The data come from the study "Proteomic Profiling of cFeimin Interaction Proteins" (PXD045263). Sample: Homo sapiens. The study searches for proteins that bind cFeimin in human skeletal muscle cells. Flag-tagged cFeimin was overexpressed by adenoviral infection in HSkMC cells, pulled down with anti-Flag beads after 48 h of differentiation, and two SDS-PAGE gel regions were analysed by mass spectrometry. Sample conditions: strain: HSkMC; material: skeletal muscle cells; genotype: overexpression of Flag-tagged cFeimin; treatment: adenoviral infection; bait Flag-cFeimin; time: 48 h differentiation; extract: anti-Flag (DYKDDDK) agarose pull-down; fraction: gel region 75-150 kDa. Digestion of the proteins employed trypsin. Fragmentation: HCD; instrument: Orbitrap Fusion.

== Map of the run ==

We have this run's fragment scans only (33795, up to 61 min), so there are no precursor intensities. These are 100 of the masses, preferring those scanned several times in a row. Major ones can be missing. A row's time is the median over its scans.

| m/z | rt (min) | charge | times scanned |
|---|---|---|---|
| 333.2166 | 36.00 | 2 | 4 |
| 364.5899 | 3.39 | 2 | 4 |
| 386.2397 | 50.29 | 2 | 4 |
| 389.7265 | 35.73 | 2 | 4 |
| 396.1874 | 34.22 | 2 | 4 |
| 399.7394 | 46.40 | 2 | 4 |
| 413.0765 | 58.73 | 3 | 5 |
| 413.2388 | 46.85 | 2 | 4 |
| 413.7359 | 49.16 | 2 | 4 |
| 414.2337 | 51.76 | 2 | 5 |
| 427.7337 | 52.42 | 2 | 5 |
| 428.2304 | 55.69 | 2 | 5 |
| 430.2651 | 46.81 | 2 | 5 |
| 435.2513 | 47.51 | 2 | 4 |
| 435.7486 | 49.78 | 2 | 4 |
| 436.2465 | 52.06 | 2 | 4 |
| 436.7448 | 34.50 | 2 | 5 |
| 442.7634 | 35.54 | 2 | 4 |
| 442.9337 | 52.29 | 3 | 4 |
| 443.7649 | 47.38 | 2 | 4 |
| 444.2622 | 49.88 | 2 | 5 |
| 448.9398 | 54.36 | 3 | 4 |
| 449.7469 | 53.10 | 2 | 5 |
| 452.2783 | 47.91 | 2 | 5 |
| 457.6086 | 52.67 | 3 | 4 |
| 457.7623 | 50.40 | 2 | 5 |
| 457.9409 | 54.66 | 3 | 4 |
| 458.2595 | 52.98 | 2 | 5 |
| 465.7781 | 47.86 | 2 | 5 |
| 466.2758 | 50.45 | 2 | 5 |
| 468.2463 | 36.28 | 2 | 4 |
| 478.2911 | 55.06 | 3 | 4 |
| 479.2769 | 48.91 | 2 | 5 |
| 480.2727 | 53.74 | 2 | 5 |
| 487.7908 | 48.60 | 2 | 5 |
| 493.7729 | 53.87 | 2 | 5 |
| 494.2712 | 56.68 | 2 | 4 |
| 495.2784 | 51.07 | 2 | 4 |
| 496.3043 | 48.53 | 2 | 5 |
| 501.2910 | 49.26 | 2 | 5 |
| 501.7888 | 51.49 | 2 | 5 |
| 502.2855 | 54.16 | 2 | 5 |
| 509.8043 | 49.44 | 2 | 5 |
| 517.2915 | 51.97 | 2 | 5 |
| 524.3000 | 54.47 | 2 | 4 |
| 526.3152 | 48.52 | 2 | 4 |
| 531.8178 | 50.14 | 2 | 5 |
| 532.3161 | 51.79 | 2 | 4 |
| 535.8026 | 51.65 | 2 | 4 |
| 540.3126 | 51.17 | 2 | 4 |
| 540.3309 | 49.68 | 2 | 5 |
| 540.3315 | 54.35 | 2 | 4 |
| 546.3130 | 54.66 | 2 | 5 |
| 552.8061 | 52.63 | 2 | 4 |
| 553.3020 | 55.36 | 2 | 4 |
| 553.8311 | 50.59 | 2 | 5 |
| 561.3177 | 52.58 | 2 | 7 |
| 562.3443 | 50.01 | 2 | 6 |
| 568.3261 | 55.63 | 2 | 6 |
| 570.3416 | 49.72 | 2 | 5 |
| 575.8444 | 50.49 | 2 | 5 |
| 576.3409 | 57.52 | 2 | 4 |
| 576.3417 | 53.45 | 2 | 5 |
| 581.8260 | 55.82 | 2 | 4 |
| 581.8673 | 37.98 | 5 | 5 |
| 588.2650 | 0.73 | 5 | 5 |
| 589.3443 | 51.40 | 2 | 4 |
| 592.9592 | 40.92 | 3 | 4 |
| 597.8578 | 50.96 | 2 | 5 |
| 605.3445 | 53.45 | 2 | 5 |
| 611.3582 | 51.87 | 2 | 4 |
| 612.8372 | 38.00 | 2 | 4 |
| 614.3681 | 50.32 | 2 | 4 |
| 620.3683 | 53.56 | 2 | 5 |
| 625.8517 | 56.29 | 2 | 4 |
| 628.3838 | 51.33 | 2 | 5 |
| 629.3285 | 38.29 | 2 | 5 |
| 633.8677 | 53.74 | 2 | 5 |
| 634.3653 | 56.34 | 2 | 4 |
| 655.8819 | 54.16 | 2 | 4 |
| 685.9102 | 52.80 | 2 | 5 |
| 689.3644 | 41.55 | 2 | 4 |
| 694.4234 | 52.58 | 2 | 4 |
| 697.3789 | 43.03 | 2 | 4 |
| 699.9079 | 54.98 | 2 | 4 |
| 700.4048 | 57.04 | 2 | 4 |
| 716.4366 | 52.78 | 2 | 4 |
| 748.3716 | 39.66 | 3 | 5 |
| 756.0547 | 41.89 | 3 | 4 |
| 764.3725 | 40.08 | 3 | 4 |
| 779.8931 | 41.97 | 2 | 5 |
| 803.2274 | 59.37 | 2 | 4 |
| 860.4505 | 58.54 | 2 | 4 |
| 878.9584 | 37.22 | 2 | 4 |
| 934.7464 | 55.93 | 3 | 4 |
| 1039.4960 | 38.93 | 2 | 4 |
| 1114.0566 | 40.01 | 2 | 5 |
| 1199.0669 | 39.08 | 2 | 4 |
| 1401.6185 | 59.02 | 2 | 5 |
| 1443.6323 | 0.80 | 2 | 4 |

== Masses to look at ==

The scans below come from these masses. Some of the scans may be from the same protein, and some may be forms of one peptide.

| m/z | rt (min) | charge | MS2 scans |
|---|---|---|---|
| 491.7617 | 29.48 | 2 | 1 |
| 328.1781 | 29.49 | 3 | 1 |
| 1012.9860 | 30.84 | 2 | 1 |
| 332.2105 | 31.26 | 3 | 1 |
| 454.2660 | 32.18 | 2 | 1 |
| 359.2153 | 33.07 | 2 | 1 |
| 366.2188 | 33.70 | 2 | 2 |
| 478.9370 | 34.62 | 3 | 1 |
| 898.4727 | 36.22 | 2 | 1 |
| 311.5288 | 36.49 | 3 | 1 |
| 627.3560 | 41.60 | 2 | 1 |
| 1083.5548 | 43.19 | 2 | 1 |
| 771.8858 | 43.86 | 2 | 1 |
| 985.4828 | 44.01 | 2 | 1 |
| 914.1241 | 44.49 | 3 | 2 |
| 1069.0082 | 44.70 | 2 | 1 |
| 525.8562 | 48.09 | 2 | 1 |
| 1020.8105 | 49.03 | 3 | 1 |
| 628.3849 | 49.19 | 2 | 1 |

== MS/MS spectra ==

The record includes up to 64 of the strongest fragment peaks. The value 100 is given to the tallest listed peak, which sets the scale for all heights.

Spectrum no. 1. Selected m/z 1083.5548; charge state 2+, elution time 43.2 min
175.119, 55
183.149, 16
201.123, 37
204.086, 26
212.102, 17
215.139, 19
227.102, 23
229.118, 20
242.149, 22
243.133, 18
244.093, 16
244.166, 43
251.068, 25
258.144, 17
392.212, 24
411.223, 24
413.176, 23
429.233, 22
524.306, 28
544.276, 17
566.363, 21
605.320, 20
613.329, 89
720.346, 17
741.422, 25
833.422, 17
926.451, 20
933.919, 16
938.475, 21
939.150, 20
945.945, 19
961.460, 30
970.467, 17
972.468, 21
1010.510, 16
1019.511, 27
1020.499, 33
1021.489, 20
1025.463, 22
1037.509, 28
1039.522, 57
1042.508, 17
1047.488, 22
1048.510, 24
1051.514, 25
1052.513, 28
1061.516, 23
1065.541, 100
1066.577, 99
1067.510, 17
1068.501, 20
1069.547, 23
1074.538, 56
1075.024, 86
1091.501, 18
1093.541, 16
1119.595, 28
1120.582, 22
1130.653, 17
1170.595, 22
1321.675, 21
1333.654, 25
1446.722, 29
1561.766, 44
Sequences that fit:
1) LEEEADRLITYLDQTTQK (90%)
Peak annotations:
605.320,y5
720.346,y6
833.422,y7
243.133,b2
1069.547,b9
1170.595,b10
1333.654,b11
1446.722,b12
1561.766,b13
1010.510,b17++
258.144,y2-NH3
1052.513,b9-NH3
215.139,a2
1074.538,parent-H2O++
1075.024,parent-NH3++

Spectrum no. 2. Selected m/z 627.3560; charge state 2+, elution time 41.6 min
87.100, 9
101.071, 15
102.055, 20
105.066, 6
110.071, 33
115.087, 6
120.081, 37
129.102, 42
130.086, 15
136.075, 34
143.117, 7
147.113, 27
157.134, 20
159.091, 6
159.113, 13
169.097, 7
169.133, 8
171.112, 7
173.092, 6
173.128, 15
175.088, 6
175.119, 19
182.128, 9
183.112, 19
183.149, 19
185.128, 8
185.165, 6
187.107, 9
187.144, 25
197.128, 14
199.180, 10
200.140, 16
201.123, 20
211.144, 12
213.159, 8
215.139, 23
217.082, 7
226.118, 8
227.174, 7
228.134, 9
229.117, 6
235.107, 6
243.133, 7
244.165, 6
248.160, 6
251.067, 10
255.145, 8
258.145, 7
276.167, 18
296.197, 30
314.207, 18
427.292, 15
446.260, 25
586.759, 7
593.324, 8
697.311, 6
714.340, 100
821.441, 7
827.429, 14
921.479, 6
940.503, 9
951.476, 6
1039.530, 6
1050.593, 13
Sequences that fit:
1) LTVLIPPEDTR (99%)
Peak annotations:
175.119,y1
276.167,y2
714.340,y6
827.429,y7
940.503,y8
215.139,b2
314.207,b3
427.292,b4
697.311,y6-NH3
197.128,b2-H2O
296.197,b3-H2O
187.144,a2
102.055,E immonium

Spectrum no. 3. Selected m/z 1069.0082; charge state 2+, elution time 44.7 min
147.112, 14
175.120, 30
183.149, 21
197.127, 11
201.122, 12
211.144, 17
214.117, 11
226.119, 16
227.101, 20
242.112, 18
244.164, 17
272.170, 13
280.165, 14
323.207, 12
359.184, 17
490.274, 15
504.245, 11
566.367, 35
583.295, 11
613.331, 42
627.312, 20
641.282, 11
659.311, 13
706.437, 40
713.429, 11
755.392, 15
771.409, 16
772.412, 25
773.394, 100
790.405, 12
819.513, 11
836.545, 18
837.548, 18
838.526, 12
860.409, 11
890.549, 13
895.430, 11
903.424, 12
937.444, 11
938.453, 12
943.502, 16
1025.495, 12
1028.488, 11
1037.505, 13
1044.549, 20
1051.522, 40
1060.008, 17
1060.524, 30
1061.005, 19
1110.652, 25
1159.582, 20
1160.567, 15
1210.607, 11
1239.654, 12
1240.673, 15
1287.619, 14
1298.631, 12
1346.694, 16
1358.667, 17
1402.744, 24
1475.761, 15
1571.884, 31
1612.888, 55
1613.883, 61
Sequences that fit:
1) GVGVFGDM(+15.99)AQDTGIPADIW(+15.99)R (40%)
Peak annotations:
175.120,y1
490.274,y3
773.394,y6
943.502,y8
1044.549,y9
1159.582,y10
1287.619,y11
1358.667,y12
214.117,b3
359.184,y2-H2O
659.311,y5-NH3
755.392,y6-H2O
1060.008,parent-H2O++

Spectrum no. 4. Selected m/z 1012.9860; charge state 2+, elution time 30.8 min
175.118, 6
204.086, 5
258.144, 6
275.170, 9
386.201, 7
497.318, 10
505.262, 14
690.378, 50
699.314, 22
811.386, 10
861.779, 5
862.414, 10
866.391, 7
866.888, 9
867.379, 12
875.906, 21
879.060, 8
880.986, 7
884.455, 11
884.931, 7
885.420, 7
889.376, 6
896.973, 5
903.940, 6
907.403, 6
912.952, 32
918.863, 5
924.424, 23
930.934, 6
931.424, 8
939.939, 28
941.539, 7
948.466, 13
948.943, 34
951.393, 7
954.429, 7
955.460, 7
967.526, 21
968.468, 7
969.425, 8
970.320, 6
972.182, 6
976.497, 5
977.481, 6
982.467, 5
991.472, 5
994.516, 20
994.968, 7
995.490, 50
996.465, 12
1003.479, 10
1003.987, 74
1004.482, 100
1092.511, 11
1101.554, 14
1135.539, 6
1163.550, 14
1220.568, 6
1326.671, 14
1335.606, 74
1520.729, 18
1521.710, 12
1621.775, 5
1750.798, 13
Sequences that fit:
1) AEGGGGGGRPGAPAAGDGKTEQK (99%)
Peak annotations:
275.170,y2
505.262,y4
690.378,y6
862.414,y8
1004.482,y10
1101.554,y11
1326.671,y14
884.455,y20++
912.952,y21++
977.481,y22++
699.314,b9
924.424,b12
1092.511,b14
1163.550,b15
1220.568,b16
1335.606,b17
1520.729,b19
1621.775,b20
811.386,b20++
1750.798,b21
875.906,b21++
939.939,b22++
258.144,y2-NH3
386.201,y3-H2O
903.940,y21-H2O++
968.468,y22-H2O++
907.403,b12-NH3
1003.479,b13-H2O
866.888,b21-H2O++
867.379,b21-NH3++
930.934,b22-H2O++
931.424,b22-NH3++
1003.987,parent-H2O++

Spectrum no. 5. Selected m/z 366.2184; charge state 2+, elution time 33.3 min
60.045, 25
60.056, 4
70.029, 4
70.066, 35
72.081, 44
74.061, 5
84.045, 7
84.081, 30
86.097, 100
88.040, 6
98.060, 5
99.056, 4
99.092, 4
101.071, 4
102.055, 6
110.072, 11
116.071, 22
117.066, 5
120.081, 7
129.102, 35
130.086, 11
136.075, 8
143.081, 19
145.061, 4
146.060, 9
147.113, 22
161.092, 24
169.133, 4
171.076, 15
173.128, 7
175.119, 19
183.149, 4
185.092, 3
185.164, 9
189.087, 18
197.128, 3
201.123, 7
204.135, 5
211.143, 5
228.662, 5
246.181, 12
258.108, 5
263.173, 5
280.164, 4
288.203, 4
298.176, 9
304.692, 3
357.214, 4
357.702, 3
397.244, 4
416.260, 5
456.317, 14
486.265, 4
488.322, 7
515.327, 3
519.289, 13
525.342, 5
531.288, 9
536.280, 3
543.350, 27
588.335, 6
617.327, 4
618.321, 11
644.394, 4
Sequences that fit:
1) STSPIVK (98%)
Peak annotations:
147.113,y1
246.181,y2
456.317,y4
228.662,y4++
543.350,y5
644.394,y6
189.087,b2
129.102,y1-H2O
130.086,y1-NH3
525.342,y5-H2O
263.173,y5-H2O++
171.076,b2-H2O
258.108,b3-H2O
60.045,a1
161.092,a2
357.214,parent-H2O++
357.702,parent-NH3++
183.149,internal-PI-CO
185.092,internal-SP
211.143,internal-PI
280.164,internal-SPI-H2O
298.176,internal-SPI
397.244,internal-SPIV
70.066,P immonium
72.081,V immonium
74.061,T immonium
84.081,K-NH3 immonium
86.097,L/I immonium

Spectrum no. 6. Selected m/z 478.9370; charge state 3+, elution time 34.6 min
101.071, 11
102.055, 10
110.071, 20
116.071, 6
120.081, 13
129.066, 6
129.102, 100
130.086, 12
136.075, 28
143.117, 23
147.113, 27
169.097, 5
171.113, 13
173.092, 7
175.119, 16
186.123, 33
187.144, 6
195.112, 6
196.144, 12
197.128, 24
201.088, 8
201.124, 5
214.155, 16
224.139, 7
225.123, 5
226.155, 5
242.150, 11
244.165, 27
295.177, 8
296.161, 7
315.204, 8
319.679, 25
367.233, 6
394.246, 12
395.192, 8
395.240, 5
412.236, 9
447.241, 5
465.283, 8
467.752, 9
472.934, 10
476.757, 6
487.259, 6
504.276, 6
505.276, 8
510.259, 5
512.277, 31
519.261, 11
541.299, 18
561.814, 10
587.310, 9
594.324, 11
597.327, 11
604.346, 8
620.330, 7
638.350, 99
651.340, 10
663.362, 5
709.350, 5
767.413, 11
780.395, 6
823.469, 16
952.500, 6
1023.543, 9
Sequences that fit:
1) QLAVAEGKPPEAPK (99%)
Peak annotations:
147.113,y1
244.165,y2
315.204,y3
541.299,y5
638.350,y6
319.679,y6++
823.469,y8
412.236,y8++
952.500,y9
476.757,y9++
1023.543,y10
512.277,y10++
561.814,y11++
597.327,y12++
242.150,b2
129.102,y1-H2O
130.086,y1-NH3
226.155,y2-H2O
620.330,y6-H2O
467.752,y9-H2O++
224.139,b2-H2O
225.123,b2-NH3
295.177,b3-H2O
296.161,b3-NH3
394.246,b4-H2O
465.283,b5-H2O
594.324,b6-H2O
651.340,b7-H2O
587.310,b12-H2O++
101.071,a1
214.155,a2
472.934,parent-H2O+++
143.117,internal-AV-CO
169.097,internal-AP
171.113,internal-AV
173.092,internal-AE-CO
186.123,internal-GK
195.112,internal-PP
201.088,internal-AE
395.192,internal-PPEA
102.055,E immonium

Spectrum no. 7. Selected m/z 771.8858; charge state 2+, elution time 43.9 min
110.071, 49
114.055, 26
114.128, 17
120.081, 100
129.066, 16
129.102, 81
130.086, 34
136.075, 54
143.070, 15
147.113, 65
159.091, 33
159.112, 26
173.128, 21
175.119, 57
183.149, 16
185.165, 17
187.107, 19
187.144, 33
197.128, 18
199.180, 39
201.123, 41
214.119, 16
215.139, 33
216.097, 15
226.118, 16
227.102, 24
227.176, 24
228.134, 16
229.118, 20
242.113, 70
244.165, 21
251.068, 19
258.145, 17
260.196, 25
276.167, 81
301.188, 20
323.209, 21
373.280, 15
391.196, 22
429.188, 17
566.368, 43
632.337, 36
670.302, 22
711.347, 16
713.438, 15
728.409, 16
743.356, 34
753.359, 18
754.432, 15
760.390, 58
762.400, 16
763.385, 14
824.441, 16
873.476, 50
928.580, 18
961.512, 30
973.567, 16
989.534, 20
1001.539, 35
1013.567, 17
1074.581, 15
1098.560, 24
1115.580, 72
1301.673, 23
Sequences that fit:
1) (+42.01)-AQWNQLQQLDTR (99%)
Peak annotations:
175.119,y1
276.167,y2
391.196,y3
632.337,y5
760.390,y6
873.476,y7
1001.539,y8
1115.580,y9
1301.673,y10
114.055,b1
242.113,b2
670.302,b5
1098.560,y9-NH3
214.119,a2
429.188,internal-QWN
159.091,W immonium

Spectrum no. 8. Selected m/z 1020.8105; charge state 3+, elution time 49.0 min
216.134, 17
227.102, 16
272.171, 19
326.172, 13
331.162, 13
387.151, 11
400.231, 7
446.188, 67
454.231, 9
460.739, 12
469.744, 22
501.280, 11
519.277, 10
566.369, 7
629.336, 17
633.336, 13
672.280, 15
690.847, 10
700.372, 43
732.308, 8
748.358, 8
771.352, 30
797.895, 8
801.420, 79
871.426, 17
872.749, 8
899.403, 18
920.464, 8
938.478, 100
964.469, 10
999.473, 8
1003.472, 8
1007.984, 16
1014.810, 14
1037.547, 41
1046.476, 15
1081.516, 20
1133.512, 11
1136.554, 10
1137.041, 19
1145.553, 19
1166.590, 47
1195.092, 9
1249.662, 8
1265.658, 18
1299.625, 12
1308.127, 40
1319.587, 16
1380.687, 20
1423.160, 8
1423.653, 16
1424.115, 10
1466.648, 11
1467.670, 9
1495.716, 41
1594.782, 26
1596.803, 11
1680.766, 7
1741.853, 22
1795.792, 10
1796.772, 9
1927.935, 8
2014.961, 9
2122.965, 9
Sequences that fit:
1) SKDDPEVQFSWFVDDVEVHTAQTQPR (99%)
Peak annotations:
272.171,y2
400.231,y3
501.280,y4
629.336,y5
700.372,y6
801.420,y7
938.478,y8
469.744,y8++
1037.547,y9
519.277,y9++
1166.590,y10
1265.658,y11
633.336,y11++
1380.687,y12
690.847,y12++
1495.716,y13
748.358,y13++
1594.782,y14
797.895,y14++
1741.853,y15
871.426,y15++
1927.935,y16
964.469,y16++
2014.961,y17
1007.984,y17++
1081.516,y18++
1145.553,y19++
1195.092,y20++
1308.127,y22++
1423.160,y24++
216.134,b2
331.162,b3
446.188,b4
672.280,b6
771.352,b7
899.403,b8
1046.476,b9
1133.512,b10
1319.587,b11
1466.648,b12
1680.766,b14
1795.792,b15
2122.965,b18
920.464,y8-H2O
460.739,y8-H2O++
999.473,y17-NH3++
1136.554,y19-H2O++
1137.041,y19-NH3++
1299.625,y22-NH3++
1014.810,parent-H2O+++
227.102,internal-PE
326.172,internal-PEV
454.231,internal-PEVQ
1423.653,y24++ isotope

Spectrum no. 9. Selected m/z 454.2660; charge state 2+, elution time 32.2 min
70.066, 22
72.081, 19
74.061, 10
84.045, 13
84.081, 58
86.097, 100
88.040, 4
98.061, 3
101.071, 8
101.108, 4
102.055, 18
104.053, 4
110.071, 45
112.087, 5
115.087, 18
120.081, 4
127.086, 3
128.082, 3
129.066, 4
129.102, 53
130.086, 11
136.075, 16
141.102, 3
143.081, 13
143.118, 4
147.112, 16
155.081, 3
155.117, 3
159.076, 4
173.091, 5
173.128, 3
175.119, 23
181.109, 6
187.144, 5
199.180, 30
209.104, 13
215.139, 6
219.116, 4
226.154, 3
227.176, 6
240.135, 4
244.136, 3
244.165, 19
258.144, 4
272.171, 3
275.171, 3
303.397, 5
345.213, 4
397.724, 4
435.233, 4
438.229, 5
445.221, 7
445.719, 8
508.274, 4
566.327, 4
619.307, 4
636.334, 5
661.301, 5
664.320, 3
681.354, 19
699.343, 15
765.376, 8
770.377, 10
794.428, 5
Sequences that fit:
1) LIDKYQK (99%)
Peak annotations:
147.112,y1
275.171,y2
438.229,y3
566.327,y4
681.354,y5
794.428,y6
397.724,y6++
227.176,b2
129.102,y1-H2O
130.086,y1-NH3
258.144,y2-NH3
664.320,y5-NH3
199.180,a2
84.045,Q-NH3 immonium
84.081,K-NH3 immonium
86.097,L/I immonium
88.040,D immonium
101.071,Q immonium
101.108,K immonium
136.075,Y immonium

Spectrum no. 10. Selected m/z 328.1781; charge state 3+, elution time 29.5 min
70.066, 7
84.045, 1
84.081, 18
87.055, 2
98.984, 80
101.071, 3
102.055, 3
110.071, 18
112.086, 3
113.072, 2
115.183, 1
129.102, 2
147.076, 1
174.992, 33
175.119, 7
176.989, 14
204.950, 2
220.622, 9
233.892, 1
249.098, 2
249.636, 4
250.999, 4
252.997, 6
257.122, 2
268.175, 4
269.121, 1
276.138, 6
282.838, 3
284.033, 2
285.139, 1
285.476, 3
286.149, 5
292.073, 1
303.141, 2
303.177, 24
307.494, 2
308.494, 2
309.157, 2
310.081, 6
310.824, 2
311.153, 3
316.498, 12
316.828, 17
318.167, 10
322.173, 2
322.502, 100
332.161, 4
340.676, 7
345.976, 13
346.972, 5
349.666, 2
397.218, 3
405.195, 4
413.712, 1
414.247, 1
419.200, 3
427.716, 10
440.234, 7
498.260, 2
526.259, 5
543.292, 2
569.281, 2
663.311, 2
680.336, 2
Sequences that fit:
1) KREEHQR (99%)
Peak annotations:
175.119,y1
303.177,y2
440.234,y3
220.622,y3++
569.281,y4
285.139,y4++
349.666,y5++
427.716,y6++
285.476,y6+++
414.247,b3
543.292,b4
680.336,b5
340.676,b5++
286.149,y2-NH3
276.138,y4-H2O++
419.200,y6-NH3++
268.175,b2-NH3
397.218,b3-NH3
526.259,b4-NH3
663.311,b5-NH3
332.161,b5-NH3++
322.173,parent-H2O+++
322.502,parent-NH3+++
84.045,E-H2O immonium
84.081,K-NH3 immonium
101.071,Q immonium
102.055,E immonium
110.071,H immonium
112.086,R-NH3 immonium

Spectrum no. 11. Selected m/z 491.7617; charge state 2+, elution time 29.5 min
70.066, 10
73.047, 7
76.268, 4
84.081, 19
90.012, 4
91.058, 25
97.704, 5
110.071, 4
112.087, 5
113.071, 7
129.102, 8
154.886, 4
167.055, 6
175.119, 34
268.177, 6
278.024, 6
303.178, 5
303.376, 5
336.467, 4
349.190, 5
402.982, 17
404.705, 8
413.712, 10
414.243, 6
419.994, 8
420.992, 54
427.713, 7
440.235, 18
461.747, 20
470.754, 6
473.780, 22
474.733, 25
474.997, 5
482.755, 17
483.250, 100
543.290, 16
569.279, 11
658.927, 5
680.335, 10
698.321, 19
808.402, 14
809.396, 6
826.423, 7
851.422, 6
The same neutral mass as scan 10, at another charge and at about the same time. The peaks in common include that scan's b3, b4, b5, y1, y2, y3, y4 and y6++.
Sequences that fit:
1) KREEHQR (99%)
Peak annotations:
175.119,y1
303.178,y2
440.235,y3
569.279,y4
698.321,y5
427.713,y6++
414.243,b3
543.290,b4
680.335,b5
808.402,b6
404.705,b6++
268.177,b2-NH3
482.755,parent-H2O++
483.250,parent-NH3++
84.081,K-NH3 immonium
110.071,H immonium
112.087,R-NH3 immonium

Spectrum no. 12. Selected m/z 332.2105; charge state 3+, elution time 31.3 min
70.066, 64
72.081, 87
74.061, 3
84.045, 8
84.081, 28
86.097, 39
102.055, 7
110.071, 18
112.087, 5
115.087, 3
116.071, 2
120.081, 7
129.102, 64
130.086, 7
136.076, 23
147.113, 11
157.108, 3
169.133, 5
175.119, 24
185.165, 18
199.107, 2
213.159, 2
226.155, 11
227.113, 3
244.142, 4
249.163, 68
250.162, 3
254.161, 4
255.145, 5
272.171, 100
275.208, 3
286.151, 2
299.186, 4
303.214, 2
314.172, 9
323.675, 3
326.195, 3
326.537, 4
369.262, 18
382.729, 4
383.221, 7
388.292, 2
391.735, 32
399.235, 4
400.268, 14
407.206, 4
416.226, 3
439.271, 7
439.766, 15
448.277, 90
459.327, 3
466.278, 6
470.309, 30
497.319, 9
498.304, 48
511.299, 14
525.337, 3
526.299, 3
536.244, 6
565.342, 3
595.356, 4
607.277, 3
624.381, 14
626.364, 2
Sequences that fit:
1) VIREPKPR (99%)
Peak annotations:
175.119,y1
272.171,y2
400.268,y3
497.319,y4
249.163,y4++
626.364,y5
391.735,y6++
448.277,y7++
299.186,y7+++
213.159,b2
369.262,b3
498.304,b4
595.356,b5
157.108,y1-H2O
254.161,y2-H2O
255.145,y2-NH3
382.729,y6-H2O++
383.221,y6-NH3++
439.271,y7-H2O++
439.766,y7-NH3++
185.165,a2
470.309,a4
326.537,parent-NH3+++
226.155,internal-PK
286.151,internal-RE
399.235,internal-IRE
511.299,internal-REPK
70.066,P immonium
72.081,V immonium
84.045,E-H2O immonium
84.081,K-NH3 immonium
86.097,L/I immonium
102.055,E immonium
112.087,R-NH3 immonium

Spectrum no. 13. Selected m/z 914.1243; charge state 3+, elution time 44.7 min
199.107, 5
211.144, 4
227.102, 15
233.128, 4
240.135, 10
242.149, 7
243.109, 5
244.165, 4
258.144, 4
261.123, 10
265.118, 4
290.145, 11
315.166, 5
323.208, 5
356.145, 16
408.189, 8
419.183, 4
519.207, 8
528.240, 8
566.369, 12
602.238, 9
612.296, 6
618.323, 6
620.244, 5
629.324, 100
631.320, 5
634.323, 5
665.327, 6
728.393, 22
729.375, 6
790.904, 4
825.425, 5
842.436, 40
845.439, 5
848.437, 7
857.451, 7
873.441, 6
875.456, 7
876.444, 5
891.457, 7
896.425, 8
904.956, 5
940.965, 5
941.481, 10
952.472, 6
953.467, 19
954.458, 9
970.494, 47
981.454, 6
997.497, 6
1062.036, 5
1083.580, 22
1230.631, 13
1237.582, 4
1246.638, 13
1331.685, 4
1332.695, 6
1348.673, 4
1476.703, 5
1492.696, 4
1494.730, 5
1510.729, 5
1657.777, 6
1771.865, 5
Sequences that fit:
1) EKPYFP(+15.99)IPEEYTFIQNVPLEDR (40%)
2) EKPYFPIP(+15.99)EEYTFIQNVPLEDR (30%)
Localization is not certain.
Peak annotations under the best match:
290.145,y2
419.183,y3
629.324,y5
315.166,y5++
728.393,y6
842.436,y7
970.494,y8
1083.580,y9
1230.631,y10
1331.685,y11
258.144,b2
665.327,b5
891.457,b7
1510.729,b12
1657.777,b13
612.296,y5-NH3
952.472,y8-H2O
953.467,y8-NH3
240.135,b2-H2O
873.441,b7-H2O
1492.696,b12-H2O
940.965,b15-H2O++
199.107,internal-PE-CO
211.144,internal-IP
227.102,internal-PE
233.128,internal-PY-CO
242.149,internal-IQ
243.109,internal-QN
261.123,internal-PY
265.118,internal-YT
356.145,internal-PEE
408.189,internal-PYF
519.207,internal-PEEY
634.323,internal-PYFP(+15.99)I
1332.695,y11 isotope

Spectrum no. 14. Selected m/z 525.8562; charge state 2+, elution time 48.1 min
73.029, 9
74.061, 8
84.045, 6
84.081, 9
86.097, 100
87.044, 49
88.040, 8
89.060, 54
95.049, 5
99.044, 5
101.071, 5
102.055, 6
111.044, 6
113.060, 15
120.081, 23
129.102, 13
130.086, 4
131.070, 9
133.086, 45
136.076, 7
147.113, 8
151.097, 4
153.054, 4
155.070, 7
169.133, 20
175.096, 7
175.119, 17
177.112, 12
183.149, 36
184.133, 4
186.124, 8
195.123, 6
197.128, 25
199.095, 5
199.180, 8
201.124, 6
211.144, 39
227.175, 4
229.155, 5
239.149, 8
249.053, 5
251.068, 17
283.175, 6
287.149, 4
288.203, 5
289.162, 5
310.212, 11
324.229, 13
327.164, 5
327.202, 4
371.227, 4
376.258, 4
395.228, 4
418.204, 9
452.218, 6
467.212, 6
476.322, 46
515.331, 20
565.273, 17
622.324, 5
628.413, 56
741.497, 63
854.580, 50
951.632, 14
Sequences that fit:
1) VPLILNLIR (99%)
Peak annotations:
175.119,y1
288.203,y2
515.331,y4
628.413,y5
741.497,y6
854.580,y7
951.632,y8
476.322,y8++
197.128,b2
310.212,b3
169.133,a2
183.149,internal-PL-CO
199.180,internal-LI-CO
211.144,internal-PL
227.175,internal-LI
324.229,internal-PLI
86.097,L/I immonium

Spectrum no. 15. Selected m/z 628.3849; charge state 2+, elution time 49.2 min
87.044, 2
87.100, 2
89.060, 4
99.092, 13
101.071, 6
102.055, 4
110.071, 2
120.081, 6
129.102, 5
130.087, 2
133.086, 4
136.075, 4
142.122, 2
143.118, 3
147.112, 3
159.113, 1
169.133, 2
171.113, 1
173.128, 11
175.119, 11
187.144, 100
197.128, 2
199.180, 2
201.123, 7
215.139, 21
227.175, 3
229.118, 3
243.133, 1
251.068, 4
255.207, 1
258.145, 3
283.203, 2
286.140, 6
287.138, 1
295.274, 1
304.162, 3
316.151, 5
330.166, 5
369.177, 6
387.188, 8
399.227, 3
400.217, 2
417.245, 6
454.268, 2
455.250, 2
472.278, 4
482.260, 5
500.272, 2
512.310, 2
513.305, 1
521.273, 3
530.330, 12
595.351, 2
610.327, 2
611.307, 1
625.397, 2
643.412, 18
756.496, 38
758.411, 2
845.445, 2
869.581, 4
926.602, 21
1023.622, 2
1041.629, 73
Sequences that fit:
1) TIDGILLLIER (99%)
Peak annotations:
175.119,y1
304.162,y2
417.245,y3
530.330,y4
643.412,y5
756.496,y6
869.581,y7
926.602,y8
1041.629,y9
215.139,b2
330.166,b3
387.188,b4
500.272,b5
287.138,y2-NH3
400.217,y3-NH3
513.305,y4-NH3
625.397,y5-H2O
1023.622,y9-H2O
197.128,b2-H2O
369.177,b4-H2O
482.260,b5-H2O
187.144,a2
472.278,a5
143.118,internal-GI-CO
171.113,internal-GI
199.180,internal-IL-CO
201.123,internal-ID-CO
227.175,internal-IL
229.118,internal-ID
243.133,internal-IE
286.140,internal-IDG
399.227,internal-IDGI
102.055,E immonium

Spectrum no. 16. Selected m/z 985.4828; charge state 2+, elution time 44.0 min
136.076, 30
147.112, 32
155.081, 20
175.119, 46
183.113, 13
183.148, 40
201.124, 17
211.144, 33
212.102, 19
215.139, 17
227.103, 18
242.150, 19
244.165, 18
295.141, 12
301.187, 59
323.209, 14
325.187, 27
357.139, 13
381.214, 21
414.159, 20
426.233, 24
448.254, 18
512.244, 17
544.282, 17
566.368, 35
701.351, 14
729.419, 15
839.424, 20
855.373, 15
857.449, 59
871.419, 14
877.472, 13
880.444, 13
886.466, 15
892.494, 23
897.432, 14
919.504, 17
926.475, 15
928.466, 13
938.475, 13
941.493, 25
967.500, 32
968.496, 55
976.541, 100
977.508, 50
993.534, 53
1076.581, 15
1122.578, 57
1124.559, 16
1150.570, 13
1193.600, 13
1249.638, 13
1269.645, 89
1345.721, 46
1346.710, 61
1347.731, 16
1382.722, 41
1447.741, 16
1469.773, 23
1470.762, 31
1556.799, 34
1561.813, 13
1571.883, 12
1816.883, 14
Sequences that fit:
1) GPGSDSSLFETYNVELVR (99%)
Peak annotations:
175.119,y1
729.419,y6
892.494,y7
993.534,y8
1122.578,y9
1269.645,y10
1382.722,y11
1469.773,y12
1556.799,y13
155.081,b2
212.102,b3
414.159,b5
871.419,y15-NH3++
357.139,internal-PGSD
136.076,Y immonium

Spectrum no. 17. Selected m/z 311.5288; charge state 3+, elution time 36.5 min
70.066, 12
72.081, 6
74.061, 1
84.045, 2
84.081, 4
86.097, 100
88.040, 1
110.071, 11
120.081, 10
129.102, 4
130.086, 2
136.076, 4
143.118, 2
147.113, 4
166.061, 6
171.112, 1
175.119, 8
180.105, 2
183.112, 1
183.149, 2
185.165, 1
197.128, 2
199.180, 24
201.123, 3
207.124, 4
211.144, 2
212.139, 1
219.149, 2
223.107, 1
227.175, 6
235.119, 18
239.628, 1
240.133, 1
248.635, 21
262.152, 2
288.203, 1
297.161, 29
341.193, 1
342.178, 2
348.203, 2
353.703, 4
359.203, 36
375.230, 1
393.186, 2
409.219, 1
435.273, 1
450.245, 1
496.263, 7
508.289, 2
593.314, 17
Sequences that fit:
1) LLLPHPSR (99%)
Peak annotations:
175.119,y1
262.152,y2
359.203,y3
180.105,y3++
496.263,y4
248.635,y4++
593.314,y5
297.161,y5++
353.703,y6++
227.175,b2
341.193,y3-H2O
342.178,y3-NH3
239.628,y4-H2O++
199.180,a2
183.149,internal-LP-CO
207.124,internal-PH-CO
211.144,internal-LP
235.119,internal-PH
348.203,internal-LPH
70.066,P immonium
86.097,L/I immonium
110.071,H immonium

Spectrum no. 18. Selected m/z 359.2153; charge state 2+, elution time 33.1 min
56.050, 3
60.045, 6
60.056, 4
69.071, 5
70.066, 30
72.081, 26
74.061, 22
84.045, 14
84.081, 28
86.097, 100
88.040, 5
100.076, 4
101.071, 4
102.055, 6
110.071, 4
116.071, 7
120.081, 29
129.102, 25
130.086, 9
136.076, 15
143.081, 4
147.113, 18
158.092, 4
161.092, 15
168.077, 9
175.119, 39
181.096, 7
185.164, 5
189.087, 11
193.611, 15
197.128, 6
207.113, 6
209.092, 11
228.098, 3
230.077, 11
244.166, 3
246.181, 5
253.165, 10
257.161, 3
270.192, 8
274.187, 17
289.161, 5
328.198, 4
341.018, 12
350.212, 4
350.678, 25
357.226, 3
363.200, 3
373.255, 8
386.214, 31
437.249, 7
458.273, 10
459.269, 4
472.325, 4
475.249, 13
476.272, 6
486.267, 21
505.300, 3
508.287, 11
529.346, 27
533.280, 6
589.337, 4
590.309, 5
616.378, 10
Sequences that fit:
1) TSGVVVR (99%)
Peak annotations:
175.119,y1
274.187,y2
373.255,y3
472.325,y4
529.346,y5
616.378,y6
189.087,b2
158.092,y1-NH3
257.161,y2-NH3
228.098,b3-H2O
74.061,a1
161.092,a2
350.212,parent-H2O++
60.045,S immonium
72.081,V immonium

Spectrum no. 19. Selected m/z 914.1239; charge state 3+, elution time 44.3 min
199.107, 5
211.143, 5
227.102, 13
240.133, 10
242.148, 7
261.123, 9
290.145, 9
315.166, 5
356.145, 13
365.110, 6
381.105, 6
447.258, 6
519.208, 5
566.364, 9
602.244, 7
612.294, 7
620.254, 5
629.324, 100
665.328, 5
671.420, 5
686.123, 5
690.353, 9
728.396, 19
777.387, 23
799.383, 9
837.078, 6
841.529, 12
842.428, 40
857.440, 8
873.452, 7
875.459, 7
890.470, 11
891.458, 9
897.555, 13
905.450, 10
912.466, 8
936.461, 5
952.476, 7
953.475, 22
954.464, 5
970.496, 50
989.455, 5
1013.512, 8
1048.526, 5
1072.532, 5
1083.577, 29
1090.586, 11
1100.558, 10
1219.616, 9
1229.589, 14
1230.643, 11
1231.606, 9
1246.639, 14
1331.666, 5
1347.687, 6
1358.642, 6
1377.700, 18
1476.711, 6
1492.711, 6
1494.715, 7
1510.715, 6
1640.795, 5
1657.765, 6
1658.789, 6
Sequences that fit:
1) EKPYFP(+15.99)IPEEYTFIQNVPLEDR (25%)
Peak annotations:
290.145,y2
629.324,y5
315.166,y5++
728.396,y6
842.428,y7
970.496,y8
1083.577,y9
1230.643,y10
665.328,b5
891.458,b7
1510.715,b12
1657.765,b13
612.294,y5-NH3
952.476,y8-H2O
953.475,y8-NH3
240.133,b2-H2O
873.452,b7-H2O
1492.711,b12-H2O
199.107,internal-PE-CO
211.143,internal-IP
227.102,internal-PE
242.148,internal-IQ
261.123,internal-PY
356.145,internal-PEE
519.208,internal-PEEY
620.254,internal-PEEYT

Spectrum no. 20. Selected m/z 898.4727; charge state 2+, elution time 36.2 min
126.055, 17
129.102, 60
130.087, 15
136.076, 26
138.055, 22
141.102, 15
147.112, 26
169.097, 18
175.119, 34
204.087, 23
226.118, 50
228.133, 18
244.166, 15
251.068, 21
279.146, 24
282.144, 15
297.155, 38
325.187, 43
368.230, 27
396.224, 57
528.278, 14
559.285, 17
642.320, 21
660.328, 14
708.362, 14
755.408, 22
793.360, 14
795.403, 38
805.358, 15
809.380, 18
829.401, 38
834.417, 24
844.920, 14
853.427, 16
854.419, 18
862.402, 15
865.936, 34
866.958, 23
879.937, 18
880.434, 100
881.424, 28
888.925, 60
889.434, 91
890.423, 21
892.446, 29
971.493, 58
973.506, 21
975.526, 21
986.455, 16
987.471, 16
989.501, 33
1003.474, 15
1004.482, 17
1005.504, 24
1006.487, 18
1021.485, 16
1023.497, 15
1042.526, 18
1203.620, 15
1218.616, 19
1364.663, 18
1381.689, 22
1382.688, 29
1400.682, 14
Sequences that fit: unassigned

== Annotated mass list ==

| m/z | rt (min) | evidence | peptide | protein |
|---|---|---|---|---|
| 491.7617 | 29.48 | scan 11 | KREEHQR | AFDN |
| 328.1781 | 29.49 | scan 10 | KREEHQR | AFDN |
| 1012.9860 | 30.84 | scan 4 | AEGGGGGGRPGAPAAGDGKTEQK | HNRNPU |
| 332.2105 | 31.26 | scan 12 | VIREPKPR | FASN |
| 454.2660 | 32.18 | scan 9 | LIDKYQK | SCYL2 |
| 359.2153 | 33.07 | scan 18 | TSGVVVR | PATJ |
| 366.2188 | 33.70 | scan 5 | STSPIVK | - |
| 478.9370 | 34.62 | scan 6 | QLAVAEGKPPEAPK | MARS1 |
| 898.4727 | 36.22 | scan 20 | no label | - |
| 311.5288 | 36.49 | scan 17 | LLLPHPSR | NUP160 |
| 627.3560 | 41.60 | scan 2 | LTVLIPPEDTR | KIRREL1 |
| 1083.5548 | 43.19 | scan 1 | LEEEADRLITYLDQTTQK | CUL4B |
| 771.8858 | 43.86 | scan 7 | (+42.01)-AQWNQLQQLDTR | STAT3 |
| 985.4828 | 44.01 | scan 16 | GPGSDSSLFETYNVELVR | PATJ |
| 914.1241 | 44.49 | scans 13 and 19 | EKPYFP(+15.99)IPEEYTFIQNVPLEDR (only a guess) | HNRNPU, if the peptide is right |
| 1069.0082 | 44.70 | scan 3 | GVGVFGDM(+15.99)AQDTGIPADIW(+15.99)R (only a guess) | MARS1, if the peptide is right |
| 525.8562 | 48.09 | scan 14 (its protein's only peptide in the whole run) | VPLILNLIR | MED1 (rests on one peptide) |
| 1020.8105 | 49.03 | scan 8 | SKDDPEVQFSWFVDDVEVHTAQTQPR | - |
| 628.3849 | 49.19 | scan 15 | TIDGILLLIER | CUL4B (or a close relative) |

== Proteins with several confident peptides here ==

- Scans 1 and 15: 2 peptides of Cullin-4B (CUL4B, Q13620). These scans cover residues 346-356 and 421-438 of its 913 residues. 1 of the peptides could also come from a close relative.
- Scans 16 and 18: 2 peptides of InaD-like protein (PATJ, Q8NI35). These scans cover residues 267-273 and 353-370 of its 1801 residues.